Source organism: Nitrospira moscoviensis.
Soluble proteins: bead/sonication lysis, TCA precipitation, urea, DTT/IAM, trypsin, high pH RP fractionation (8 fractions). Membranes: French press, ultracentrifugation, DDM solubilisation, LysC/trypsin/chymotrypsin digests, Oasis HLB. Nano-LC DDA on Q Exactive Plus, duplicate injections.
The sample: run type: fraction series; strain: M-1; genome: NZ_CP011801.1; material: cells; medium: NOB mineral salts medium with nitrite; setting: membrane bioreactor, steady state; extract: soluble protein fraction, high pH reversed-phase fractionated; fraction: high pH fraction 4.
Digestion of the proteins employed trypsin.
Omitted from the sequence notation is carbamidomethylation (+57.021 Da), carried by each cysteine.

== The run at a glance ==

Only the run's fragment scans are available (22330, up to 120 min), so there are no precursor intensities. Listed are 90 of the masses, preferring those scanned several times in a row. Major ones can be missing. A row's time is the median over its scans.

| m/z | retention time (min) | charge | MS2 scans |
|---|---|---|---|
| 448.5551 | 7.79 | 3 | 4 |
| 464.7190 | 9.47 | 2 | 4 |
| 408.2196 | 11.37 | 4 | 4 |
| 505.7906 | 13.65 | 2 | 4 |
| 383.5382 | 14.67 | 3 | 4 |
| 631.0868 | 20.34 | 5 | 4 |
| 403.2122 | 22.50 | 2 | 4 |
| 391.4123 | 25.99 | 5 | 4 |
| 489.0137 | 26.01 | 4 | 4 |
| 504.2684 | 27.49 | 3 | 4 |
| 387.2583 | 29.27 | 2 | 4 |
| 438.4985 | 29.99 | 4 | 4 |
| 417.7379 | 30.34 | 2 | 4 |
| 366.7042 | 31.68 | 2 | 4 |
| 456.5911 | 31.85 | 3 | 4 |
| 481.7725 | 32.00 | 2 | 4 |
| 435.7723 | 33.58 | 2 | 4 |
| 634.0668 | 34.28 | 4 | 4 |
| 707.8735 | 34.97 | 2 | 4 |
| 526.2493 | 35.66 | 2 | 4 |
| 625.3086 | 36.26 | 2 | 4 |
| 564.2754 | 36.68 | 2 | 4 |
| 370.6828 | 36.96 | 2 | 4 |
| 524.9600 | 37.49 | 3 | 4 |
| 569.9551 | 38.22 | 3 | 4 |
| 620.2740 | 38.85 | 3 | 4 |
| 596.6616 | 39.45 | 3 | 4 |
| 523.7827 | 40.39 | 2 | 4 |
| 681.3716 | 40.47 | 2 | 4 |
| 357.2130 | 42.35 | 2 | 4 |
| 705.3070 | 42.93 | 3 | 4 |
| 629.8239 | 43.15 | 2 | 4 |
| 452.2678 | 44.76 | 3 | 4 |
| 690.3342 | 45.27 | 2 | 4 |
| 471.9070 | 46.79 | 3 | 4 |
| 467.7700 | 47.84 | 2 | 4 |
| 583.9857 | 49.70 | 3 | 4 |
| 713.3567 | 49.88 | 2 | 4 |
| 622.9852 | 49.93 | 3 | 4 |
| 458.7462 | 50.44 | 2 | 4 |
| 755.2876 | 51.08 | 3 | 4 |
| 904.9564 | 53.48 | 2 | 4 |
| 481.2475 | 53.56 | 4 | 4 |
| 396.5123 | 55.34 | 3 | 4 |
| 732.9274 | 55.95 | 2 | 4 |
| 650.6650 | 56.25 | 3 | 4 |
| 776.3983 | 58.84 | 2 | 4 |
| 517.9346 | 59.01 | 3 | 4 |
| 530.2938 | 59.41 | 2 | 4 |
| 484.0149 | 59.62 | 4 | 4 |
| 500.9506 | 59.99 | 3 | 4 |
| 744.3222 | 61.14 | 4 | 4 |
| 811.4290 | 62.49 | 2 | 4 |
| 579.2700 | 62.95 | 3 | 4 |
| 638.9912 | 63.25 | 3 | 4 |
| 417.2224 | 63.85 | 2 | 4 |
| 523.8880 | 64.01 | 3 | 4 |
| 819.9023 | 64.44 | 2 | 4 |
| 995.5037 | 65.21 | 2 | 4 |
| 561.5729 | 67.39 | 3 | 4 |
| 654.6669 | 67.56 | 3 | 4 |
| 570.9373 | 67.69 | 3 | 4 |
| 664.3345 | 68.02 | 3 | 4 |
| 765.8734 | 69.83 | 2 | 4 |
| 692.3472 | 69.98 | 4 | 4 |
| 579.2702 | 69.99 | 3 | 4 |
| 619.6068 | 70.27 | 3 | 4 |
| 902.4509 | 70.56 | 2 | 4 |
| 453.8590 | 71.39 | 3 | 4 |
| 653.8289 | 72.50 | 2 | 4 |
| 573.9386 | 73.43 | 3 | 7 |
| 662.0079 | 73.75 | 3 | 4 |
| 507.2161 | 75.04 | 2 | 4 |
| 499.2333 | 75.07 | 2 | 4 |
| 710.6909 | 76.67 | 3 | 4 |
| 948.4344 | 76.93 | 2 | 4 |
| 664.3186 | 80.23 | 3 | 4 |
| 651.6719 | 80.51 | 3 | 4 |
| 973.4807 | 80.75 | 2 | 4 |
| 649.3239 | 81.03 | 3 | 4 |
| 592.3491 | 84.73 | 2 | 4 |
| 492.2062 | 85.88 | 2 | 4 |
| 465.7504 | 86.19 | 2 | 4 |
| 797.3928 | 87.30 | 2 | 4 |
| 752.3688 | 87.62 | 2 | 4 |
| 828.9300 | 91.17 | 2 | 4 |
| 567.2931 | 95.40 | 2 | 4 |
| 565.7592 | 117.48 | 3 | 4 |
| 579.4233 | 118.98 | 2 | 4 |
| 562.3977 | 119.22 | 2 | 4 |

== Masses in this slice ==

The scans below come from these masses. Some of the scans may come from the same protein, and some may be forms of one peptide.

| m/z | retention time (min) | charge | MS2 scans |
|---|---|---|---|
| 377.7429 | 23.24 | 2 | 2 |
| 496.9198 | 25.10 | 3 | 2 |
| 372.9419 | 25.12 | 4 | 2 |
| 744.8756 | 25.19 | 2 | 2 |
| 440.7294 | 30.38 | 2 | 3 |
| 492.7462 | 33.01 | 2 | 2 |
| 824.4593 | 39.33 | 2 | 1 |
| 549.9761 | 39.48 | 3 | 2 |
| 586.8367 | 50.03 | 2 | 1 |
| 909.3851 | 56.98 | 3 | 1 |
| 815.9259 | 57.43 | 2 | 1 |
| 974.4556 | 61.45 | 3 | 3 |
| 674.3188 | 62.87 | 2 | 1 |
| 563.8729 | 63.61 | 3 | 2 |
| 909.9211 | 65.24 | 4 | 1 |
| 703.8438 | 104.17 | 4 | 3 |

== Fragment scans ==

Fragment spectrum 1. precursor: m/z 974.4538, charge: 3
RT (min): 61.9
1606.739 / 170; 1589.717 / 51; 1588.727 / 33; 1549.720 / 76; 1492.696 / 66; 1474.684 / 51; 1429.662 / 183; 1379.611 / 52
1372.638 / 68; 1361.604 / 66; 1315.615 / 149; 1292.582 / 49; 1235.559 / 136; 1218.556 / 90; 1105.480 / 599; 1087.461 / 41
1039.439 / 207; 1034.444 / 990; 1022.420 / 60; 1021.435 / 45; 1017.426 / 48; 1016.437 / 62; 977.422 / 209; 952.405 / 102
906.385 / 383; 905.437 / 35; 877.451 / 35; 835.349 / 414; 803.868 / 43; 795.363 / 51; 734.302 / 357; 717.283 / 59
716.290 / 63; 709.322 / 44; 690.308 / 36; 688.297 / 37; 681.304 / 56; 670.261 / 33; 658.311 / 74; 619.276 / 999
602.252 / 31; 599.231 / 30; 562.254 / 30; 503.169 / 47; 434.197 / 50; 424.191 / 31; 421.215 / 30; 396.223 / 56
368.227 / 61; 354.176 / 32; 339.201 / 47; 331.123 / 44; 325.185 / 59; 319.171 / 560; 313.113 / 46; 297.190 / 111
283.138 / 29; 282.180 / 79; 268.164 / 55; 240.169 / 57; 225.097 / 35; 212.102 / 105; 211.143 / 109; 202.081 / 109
Annotation: no ion series assigned
Candidates: unknown

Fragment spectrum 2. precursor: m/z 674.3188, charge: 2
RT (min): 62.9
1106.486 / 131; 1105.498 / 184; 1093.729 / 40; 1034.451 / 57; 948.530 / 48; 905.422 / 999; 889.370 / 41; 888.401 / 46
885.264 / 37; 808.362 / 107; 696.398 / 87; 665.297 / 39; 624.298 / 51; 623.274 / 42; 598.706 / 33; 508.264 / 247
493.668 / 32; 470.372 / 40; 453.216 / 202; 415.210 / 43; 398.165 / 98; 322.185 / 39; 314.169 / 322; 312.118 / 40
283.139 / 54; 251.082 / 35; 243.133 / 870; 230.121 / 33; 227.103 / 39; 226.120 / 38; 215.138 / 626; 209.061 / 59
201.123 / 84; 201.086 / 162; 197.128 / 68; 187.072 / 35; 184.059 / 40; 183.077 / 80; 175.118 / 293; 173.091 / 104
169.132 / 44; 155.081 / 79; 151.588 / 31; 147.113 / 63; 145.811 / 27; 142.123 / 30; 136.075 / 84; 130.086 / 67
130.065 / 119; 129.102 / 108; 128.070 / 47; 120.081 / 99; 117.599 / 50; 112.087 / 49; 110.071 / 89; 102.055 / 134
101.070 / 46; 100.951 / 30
Annotation:
imm Q: 101.070
imm E: 102.055
imm R-NH3: 112.087
imm F: 120.081
internal-PG: 155.081
internal-EA-CO: 173.091
y1: 175.118
internal-EA-H2O: 183.077
internal-EA: 201.086
a2: 215.138
internal-EP: 227.103
b2: 243.133
internal-PGQ: 283.139
b3: 314.169
y2: 322.185
internal-PGQD: 398.165
y7(2+): 453.216
y3: 508.264
y6: 808.362
y7-NH3: 888.401
y7: 905.422
y9: 1105.498
Candidates:
1) LEAEPGQDWFR	99%

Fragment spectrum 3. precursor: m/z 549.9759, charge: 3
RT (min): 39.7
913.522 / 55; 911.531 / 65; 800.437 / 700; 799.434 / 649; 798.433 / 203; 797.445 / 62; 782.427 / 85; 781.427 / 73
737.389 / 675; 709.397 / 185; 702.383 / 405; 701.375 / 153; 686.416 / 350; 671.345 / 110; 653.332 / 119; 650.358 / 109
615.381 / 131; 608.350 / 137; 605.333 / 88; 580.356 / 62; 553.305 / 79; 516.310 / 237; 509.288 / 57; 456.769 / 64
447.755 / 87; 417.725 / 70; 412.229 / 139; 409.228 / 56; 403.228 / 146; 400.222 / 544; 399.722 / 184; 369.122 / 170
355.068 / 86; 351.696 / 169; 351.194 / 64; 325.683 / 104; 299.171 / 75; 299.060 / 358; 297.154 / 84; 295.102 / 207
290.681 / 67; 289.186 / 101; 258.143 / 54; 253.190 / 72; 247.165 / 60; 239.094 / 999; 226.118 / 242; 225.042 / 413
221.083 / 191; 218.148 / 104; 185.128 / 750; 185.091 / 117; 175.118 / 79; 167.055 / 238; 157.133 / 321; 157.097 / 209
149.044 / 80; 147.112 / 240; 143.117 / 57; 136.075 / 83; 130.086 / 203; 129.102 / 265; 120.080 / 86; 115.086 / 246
Annotation:
y1-H2O: 129.102
y1-NH3: 130.086
y1: 147.112
a2: 157.097
b2: 185.091
y2: 218.148
y3: 289.186
internal-PQA: 297.154
internal-QAV: 299.171
y4: 403.228
b4: 412.229
b8(2+): 417.725
y9-NH3(2+): 447.755
y5: 516.310
a6: 580.356
b6: 608.350
y6: 615.381
internal-PARPVE: 650.358
y7: 686.416
a7: 709.397
b7: 737.389
y8-NH3: 797.445
y9: 911.531
Candidates:
1) SPARPVEPQAVLNAAK	99%

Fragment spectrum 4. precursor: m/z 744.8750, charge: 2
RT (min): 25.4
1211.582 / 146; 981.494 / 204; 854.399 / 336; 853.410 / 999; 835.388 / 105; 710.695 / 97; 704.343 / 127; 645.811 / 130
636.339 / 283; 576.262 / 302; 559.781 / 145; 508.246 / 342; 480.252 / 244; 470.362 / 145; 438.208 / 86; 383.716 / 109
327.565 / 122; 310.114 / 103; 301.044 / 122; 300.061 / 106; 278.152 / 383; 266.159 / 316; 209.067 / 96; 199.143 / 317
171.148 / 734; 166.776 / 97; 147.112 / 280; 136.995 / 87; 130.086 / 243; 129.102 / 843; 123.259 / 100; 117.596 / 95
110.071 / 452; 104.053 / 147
Annotation:
imm M: 104.053
imm H: 110.071
y1-H2O: 129.102
y1-NH3: 130.086
y1: 147.112
a2: 171.148
b2: 199.143
internal-HK: 266.159
y2: 278.152
internal-GDH: 310.114
internal-GDHK: 438.208
a5: 480.252
b5: 508.246
y9(2+): 559.781
internal-PTFTE: 576.262
b6: 636.339
y11(2+): 645.811
y7-H2O: 835.388
y7: 853.410
y8: 981.494
b11: 1211.582
Candidates:
1) VVGDHKPTFTEMK	99%

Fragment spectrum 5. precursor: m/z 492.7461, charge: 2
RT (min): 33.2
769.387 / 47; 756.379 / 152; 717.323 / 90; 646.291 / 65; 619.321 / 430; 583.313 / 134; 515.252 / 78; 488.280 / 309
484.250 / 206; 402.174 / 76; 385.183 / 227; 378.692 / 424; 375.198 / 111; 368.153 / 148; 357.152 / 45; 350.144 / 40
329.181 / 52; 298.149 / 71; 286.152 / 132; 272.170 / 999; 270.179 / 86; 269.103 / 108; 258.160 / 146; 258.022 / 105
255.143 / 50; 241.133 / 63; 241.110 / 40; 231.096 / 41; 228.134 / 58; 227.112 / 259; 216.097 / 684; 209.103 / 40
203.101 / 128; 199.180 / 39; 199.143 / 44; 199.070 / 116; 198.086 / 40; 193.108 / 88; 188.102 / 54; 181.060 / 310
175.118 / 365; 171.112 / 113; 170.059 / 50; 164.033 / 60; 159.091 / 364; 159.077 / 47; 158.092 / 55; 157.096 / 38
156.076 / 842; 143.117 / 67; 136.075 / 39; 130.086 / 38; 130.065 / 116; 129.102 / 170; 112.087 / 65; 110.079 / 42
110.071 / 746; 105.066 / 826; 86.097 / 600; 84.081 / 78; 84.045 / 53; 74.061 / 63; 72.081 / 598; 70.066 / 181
Annotation: no ion series assigned
Candidates: not identified

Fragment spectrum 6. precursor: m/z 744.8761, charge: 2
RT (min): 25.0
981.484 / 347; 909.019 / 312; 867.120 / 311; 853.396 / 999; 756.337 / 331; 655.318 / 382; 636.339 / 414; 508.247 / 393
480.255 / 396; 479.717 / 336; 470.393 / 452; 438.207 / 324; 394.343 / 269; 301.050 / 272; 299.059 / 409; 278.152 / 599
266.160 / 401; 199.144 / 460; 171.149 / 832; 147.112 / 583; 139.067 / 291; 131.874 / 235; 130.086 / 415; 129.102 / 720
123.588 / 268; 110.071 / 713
The same precursor as scan 4 and at about the same time. The peaks in common include scan 4's b2, b5, b6, y1, y2 and y7.
Annotation:
imm H: 110.071
y1-H2O: 129.102
y1-NH3: 130.086
y1: 147.112
a2: 171.149
b2: 199.144
internal-HK: 266.160
y2: 278.152
internal-GDHK: 438.207
a5: 480.255
b5: 508.247
b6: 636.339
y5: 655.318
y7: 853.396
Candidates:
1) VVGDHKPTFTEMK	99%

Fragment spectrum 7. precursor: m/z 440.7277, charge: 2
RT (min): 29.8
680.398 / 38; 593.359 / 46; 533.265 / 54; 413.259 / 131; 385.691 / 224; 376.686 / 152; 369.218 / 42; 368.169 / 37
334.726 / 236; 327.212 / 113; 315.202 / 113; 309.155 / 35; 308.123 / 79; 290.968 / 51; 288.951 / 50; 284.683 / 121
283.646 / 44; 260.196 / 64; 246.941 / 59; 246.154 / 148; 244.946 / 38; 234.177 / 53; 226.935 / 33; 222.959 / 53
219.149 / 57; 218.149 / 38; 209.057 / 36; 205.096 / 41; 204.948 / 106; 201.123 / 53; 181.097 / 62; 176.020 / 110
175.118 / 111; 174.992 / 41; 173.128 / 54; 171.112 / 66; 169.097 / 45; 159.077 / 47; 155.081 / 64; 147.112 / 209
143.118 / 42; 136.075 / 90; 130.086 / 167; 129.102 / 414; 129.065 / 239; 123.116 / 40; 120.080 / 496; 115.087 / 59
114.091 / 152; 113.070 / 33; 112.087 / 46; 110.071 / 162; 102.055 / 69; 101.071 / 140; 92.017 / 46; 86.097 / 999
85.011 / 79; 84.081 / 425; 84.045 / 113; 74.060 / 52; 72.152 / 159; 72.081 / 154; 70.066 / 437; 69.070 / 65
Annotation:
imm T: 74.060
imm L/I: 86.097
imm R-NH3: 112.087
imm F: 120.080
a2: 173.128
y1: 175.118
b2: 201.123
y2: 246.154
y5: 533.265
Candidates:
1) LSFATDAR	95%

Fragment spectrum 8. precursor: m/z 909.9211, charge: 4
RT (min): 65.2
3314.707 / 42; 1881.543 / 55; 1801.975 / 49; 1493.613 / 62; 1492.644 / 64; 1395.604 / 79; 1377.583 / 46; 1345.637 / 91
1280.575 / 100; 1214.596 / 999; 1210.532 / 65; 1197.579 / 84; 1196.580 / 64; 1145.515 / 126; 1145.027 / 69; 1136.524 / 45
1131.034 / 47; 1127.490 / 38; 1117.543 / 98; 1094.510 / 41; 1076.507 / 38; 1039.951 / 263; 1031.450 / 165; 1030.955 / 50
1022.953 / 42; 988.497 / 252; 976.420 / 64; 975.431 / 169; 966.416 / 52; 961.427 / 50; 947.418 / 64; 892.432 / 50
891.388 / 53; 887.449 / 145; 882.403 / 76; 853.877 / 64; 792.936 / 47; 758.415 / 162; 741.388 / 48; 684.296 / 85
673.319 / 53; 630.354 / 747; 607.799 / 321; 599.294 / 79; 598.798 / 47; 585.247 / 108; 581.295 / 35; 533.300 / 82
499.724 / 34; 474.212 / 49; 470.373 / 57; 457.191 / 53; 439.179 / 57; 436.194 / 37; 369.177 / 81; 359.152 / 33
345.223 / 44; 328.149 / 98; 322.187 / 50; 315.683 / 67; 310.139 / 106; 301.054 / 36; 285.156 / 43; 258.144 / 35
Annotation: no ion series assigned
Candidates: not identified

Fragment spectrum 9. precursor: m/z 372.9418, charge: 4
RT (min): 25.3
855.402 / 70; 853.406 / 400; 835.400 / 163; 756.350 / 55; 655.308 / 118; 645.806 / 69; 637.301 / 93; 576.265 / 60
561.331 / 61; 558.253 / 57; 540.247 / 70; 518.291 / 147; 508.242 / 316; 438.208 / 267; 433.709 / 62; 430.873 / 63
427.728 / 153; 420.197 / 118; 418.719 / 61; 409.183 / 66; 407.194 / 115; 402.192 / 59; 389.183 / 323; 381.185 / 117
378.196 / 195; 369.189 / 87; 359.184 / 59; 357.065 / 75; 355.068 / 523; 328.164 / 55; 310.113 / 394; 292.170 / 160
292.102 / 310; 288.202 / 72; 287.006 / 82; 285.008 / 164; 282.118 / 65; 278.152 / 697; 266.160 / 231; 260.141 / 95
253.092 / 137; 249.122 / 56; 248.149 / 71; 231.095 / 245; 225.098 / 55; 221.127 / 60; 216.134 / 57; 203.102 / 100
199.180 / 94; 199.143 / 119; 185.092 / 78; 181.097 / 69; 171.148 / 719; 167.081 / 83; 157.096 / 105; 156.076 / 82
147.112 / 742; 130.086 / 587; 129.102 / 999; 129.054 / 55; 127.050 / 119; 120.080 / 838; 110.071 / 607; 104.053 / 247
Same neutral mass as scan 6, in a different charge state and at about the same time. The peaks in common include that scan's b2, y1, y2, y5 and y7.
Annotation:
imm M: 104.053
imm H: 110.071
imm F: 120.080
y1-H2O: 129.102
y1-NH3: 130.086
y1: 147.112
internal-VG: 157.096
a2: 171.148
b2: 199.143
internal-TE-CO: 203.102
internal-TF-CO: 221.127
internal-DH-CO: 225.098
internal-TE: 231.095
internal-TF: 249.122
internal-DH: 253.092
y2-H2O: 260.141
internal-HK: 266.160
y2: 278.152
internal-GDH: 310.113
internal-DHK: 381.185
y3-H2O: 389.183
y3: 407.194
internal-VGDH: 409.183
y11(3+): 430.873
internal-GDHK: 438.208
internal-PTFTE: 576.265
y5-H2O: 637.301
y11(2+): 645.806
y5: 655.308
y6: 756.350
y7-H2O: 835.400
y7: 853.406
Candidates:
1) VVGDHKPTFTEMK	99%

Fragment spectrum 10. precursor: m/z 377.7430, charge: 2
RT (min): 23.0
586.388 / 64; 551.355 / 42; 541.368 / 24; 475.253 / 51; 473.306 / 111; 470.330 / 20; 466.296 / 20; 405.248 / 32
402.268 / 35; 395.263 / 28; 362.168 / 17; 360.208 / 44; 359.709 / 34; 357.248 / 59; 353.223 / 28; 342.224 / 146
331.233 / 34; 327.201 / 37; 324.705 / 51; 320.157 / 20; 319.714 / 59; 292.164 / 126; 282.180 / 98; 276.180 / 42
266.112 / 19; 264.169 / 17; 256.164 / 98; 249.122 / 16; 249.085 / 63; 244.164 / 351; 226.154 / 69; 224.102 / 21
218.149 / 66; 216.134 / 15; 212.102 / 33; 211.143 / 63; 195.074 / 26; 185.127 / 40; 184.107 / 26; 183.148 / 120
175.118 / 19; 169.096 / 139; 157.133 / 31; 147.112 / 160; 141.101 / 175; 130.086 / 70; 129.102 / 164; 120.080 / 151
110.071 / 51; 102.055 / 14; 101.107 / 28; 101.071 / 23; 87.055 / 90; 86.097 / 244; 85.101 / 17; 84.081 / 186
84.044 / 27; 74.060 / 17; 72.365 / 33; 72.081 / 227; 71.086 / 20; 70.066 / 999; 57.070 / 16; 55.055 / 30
Annotation:
imm P: 70.066
imm K-NH3: 84.081
imm L/I: 86.097
imm K: 101.107
y1-H2O: 129.102
y1-NH3: 130.086
a2: 141.101
y1: 147.112
internal-LA-CO: 157.133
b2: 169.096
internal-PL-CO: 183.148
internal-LA: 185.127
internal-PL: 211.143
y2: 218.149
internal-LAA: 256.164
b3-H2O: 264.169
b3: 282.180
internal-AALA: 327.201
y3: 331.233
y7(2+): 342.224
y4: 402.268
internal-PLAAL: 466.296
y5: 473.306
y6: 586.388
Candidates:
1) APLAALAK	99%

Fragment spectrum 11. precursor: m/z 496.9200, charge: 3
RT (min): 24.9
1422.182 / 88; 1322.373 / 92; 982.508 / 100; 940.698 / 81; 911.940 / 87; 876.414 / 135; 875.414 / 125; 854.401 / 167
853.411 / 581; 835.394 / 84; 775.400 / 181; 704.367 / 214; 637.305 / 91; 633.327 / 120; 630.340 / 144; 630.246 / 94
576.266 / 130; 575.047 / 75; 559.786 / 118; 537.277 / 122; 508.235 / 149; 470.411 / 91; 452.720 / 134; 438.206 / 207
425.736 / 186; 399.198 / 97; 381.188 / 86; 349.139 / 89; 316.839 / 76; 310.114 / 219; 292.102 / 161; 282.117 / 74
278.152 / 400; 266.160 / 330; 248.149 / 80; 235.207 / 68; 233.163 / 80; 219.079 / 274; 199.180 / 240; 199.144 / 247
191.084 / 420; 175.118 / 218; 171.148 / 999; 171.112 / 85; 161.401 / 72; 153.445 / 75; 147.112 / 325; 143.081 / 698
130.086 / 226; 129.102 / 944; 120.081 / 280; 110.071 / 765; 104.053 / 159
The same neutral mass as scan 9, in a different charge state and at about the same time. The peaks in common include that scan's b2, y1, y2 and y7.
Annotation:
imm M: 104.053
imm H: 110.071
imm F: 120.081
y1-H2O: 129.102
y1-NH3: 130.086
y1: 147.112
a2: 171.148
b2: 199.144
y2: 278.152
internal-GDH: 310.114
internal-DHK: 381.188
internal-GDHK: 438.206
y9(2+): 559.786
internal-PTFTE: 576.266
y5-H2O: 637.305
y7-H2O: 835.394
y7: 853.411
Candidates:
1) VVGDHKPTFTEMK	99%

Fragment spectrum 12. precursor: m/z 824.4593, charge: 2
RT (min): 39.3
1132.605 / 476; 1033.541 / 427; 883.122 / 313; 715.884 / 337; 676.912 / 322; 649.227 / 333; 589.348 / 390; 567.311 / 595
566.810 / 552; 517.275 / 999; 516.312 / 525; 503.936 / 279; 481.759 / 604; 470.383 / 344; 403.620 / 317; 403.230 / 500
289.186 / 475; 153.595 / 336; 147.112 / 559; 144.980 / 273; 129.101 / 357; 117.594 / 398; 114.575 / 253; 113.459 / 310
Same neutral mass as scan 3, in a different charge state and at about the same time. Shared peaks include that scan's y1, y3, y4 and y5.
Annotation:
y1-H2O: 129.101
y1: 147.112
y3: 289.186
y4: 403.230
b9(2+): 481.759
y5: 516.312
b10(2+): 517.275
b11(2+): 566.810
b11(2+) M+1: 567.311
b14(2+): 715.884
b10: 1033.541
b11: 1132.605
Candidates:
1) SPARPVEPQAVLNAAK	90%

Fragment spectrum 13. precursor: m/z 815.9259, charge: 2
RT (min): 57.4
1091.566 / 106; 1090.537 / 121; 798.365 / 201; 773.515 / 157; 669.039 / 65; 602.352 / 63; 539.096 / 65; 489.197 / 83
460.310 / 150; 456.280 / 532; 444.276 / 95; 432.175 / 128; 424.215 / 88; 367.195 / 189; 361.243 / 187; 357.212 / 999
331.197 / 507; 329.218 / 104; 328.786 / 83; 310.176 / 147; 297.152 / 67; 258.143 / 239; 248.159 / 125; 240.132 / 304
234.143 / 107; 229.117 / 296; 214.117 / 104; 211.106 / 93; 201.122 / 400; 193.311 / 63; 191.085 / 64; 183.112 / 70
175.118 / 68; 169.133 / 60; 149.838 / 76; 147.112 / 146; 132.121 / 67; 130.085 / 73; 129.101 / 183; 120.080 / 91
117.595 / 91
Annotation:
y1-H2O: 129.101
y1-NH3: 130.085
y1: 147.112
a2: 201.122
b2-H2O: 211.106
internal-VGG: 214.117
b2: 229.117
y2: 234.143
b3-H2O: 310.176
y3: 331.197
b4-H2O: 367.195
b5-H2O: 424.215
y4: 444.276
y6: 602.352
y10: 1090.537
Candidates:
1) EVVGGVCINTGTIPSK	90%

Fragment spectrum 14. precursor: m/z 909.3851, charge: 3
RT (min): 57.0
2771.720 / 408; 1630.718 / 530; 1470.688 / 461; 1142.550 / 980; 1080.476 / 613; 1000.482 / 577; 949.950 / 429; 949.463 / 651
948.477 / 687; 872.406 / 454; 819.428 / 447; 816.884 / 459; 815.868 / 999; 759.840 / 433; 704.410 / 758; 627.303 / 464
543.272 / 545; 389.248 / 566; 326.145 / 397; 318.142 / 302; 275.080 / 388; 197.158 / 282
Annotation:
internal-NC: 275.080
b4-H2O: 326.145
y3: 389.248
y9(2+): 543.272
y11-NH3(2+): 627.303
y6: 704.410
y14(2+): 815.868
y7: 819.428
y15(2+): 872.406
y8: 948.477
y10: 1142.550
y13: 1470.688
y14: 1630.718
Candidates:
1) AGTNCCTM[Oxidation]AICAEQGHEDAMLTIR	90%

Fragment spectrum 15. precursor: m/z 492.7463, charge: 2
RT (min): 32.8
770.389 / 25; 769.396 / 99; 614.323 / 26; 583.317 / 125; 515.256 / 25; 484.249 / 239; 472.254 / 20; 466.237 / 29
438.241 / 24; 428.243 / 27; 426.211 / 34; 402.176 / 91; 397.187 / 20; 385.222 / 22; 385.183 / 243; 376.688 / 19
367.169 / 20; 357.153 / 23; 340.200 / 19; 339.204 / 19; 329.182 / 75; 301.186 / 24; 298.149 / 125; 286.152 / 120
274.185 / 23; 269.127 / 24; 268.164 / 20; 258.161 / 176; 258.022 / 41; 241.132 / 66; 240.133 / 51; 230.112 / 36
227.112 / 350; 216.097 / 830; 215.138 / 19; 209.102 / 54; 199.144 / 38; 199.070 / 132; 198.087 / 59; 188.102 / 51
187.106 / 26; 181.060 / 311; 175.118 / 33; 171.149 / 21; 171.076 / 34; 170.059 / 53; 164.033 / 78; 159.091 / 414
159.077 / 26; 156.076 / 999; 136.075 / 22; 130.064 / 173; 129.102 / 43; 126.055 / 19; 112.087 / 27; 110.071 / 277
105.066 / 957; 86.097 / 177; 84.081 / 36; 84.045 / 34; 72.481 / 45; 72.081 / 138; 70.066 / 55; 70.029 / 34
Annotation: no ion series assigned
Candidates: unidentified

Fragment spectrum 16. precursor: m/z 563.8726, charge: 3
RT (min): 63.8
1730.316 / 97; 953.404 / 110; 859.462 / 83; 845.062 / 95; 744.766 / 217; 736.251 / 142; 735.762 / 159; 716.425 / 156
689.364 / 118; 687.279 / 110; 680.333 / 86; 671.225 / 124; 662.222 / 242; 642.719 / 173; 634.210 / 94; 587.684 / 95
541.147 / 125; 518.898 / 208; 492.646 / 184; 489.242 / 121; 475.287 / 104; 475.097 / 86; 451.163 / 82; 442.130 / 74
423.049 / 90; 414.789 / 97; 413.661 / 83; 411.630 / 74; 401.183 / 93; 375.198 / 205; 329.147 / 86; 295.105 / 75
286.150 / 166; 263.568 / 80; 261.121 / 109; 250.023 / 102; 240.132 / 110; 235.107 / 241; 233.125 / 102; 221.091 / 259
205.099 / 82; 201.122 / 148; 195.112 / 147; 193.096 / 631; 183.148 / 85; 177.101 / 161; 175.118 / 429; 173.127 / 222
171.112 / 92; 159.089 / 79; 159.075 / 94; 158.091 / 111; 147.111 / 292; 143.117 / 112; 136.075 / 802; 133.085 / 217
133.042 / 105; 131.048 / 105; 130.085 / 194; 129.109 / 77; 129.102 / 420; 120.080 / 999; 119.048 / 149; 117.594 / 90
Annotation: no ion series assigned
Candidates: unassigned

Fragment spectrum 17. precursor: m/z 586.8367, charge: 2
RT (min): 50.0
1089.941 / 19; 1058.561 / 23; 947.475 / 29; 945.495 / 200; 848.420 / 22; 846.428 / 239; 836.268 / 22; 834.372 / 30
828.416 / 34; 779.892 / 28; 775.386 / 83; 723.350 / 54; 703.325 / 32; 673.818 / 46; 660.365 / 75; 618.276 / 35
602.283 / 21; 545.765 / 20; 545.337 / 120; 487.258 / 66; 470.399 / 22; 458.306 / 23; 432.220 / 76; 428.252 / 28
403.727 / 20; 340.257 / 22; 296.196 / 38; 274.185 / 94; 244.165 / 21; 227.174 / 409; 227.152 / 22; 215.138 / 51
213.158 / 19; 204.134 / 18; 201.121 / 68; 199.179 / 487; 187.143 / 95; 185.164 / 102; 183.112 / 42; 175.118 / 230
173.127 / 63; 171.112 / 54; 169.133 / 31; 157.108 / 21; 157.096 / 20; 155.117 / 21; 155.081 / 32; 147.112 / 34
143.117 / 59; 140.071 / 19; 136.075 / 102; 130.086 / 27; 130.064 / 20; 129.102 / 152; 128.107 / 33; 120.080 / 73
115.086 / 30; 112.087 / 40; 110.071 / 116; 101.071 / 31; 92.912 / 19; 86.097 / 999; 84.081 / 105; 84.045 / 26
Annotation:
imm L/I: 86.097
imm R-NH3: 112.087
internal-VA-CO: 143.117
y1-H2O: 157.108
internal-VA: 171.112
internal-SI-CO: 173.127
y1: 175.118
internal-SI-H2O: 183.112
internal-LV-CO: 185.164
a2: 199.179
internal-SI: 201.121
internal-LV: 213.158
b2: 227.174
y2: 274.185
y4: 458.306
y5: 545.337
y6: 660.365
y7: 775.386
y8-H2O: 828.416
y8: 846.428
y9: 945.495
Candidates:
1) ILVADDSIAVR as its M+1 isotope	99%

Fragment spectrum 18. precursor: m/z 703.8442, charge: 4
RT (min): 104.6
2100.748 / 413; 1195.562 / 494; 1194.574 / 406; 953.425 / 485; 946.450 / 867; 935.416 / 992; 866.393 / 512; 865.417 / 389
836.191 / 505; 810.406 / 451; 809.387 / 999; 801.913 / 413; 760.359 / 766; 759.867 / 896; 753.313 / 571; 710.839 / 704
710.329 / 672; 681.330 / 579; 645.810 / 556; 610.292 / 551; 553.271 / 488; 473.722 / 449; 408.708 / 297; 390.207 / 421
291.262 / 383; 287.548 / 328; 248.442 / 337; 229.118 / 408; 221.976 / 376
Annotation: no ion series assigned
Candidates: no confident match
Part of the spectrum fits: TLNHGDDISLQVVEATTAHQQYGTGR (4+, m/z 703.59): y4 390.207, y5 553.271, y6 681.330, b7 753.313, y7 809.387, y8 946.450, b11 1194.574

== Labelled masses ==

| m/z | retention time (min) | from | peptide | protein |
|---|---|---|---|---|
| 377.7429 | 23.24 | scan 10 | APLAALAK | Uncharacterized protein (A0A0K2G8L4) |
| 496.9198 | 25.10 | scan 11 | VVGDHKPTFTEMK | Putative regulatory protein FmdB zinc ribbon domain-containing protein (A0A0K2G9B5) |
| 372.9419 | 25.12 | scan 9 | VVGDHKPTFTEMK | Putative regulatory protein FmdB zinc ribbon domain-containing protein (A0A0K2G9B5) |
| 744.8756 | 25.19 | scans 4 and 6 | VVGDHKPTFTEMK | Putative regulatory protein FmdB zinc ribbon domain-containing protein (A0A0K2G9B5) |
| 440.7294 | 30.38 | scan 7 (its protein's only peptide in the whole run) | LSFATDAR | Transporter (A0A0K2GAR2) (rests on one peptide) |
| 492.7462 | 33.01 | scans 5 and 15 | unlabelled | - |
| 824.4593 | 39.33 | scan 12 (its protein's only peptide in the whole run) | SPARPVEPQAVLNAAK | dnaA (rests on one peptide) |
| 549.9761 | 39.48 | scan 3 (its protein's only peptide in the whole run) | SPARPVEPQAVLNAAK | dnaA (rests on one peptide) |
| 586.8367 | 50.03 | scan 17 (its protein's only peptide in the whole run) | ILVADDSIAVR as its M+1 isotope | Putative Response regulator (A0A0K2GBE2) (rests on one peptide) |
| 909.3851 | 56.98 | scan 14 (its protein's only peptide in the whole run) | AGTNCCTM[Oxidation]AICAEQGHEDAMLTIR | forD (rests on one peptide) |
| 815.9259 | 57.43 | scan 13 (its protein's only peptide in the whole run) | EVVGGVCINTGTIPSK | sthA (rests on one peptide) |
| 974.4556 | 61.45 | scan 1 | unlabelled | - |
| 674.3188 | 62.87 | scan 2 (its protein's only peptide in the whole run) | LEAEPGQDWFR | HIRAN domain family (A0A0K2GAB7) (rests on one peptide) |
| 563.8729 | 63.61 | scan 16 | unlabelled | - |
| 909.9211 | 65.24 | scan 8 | unlabelled | - |
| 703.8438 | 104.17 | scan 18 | unlabelled | - |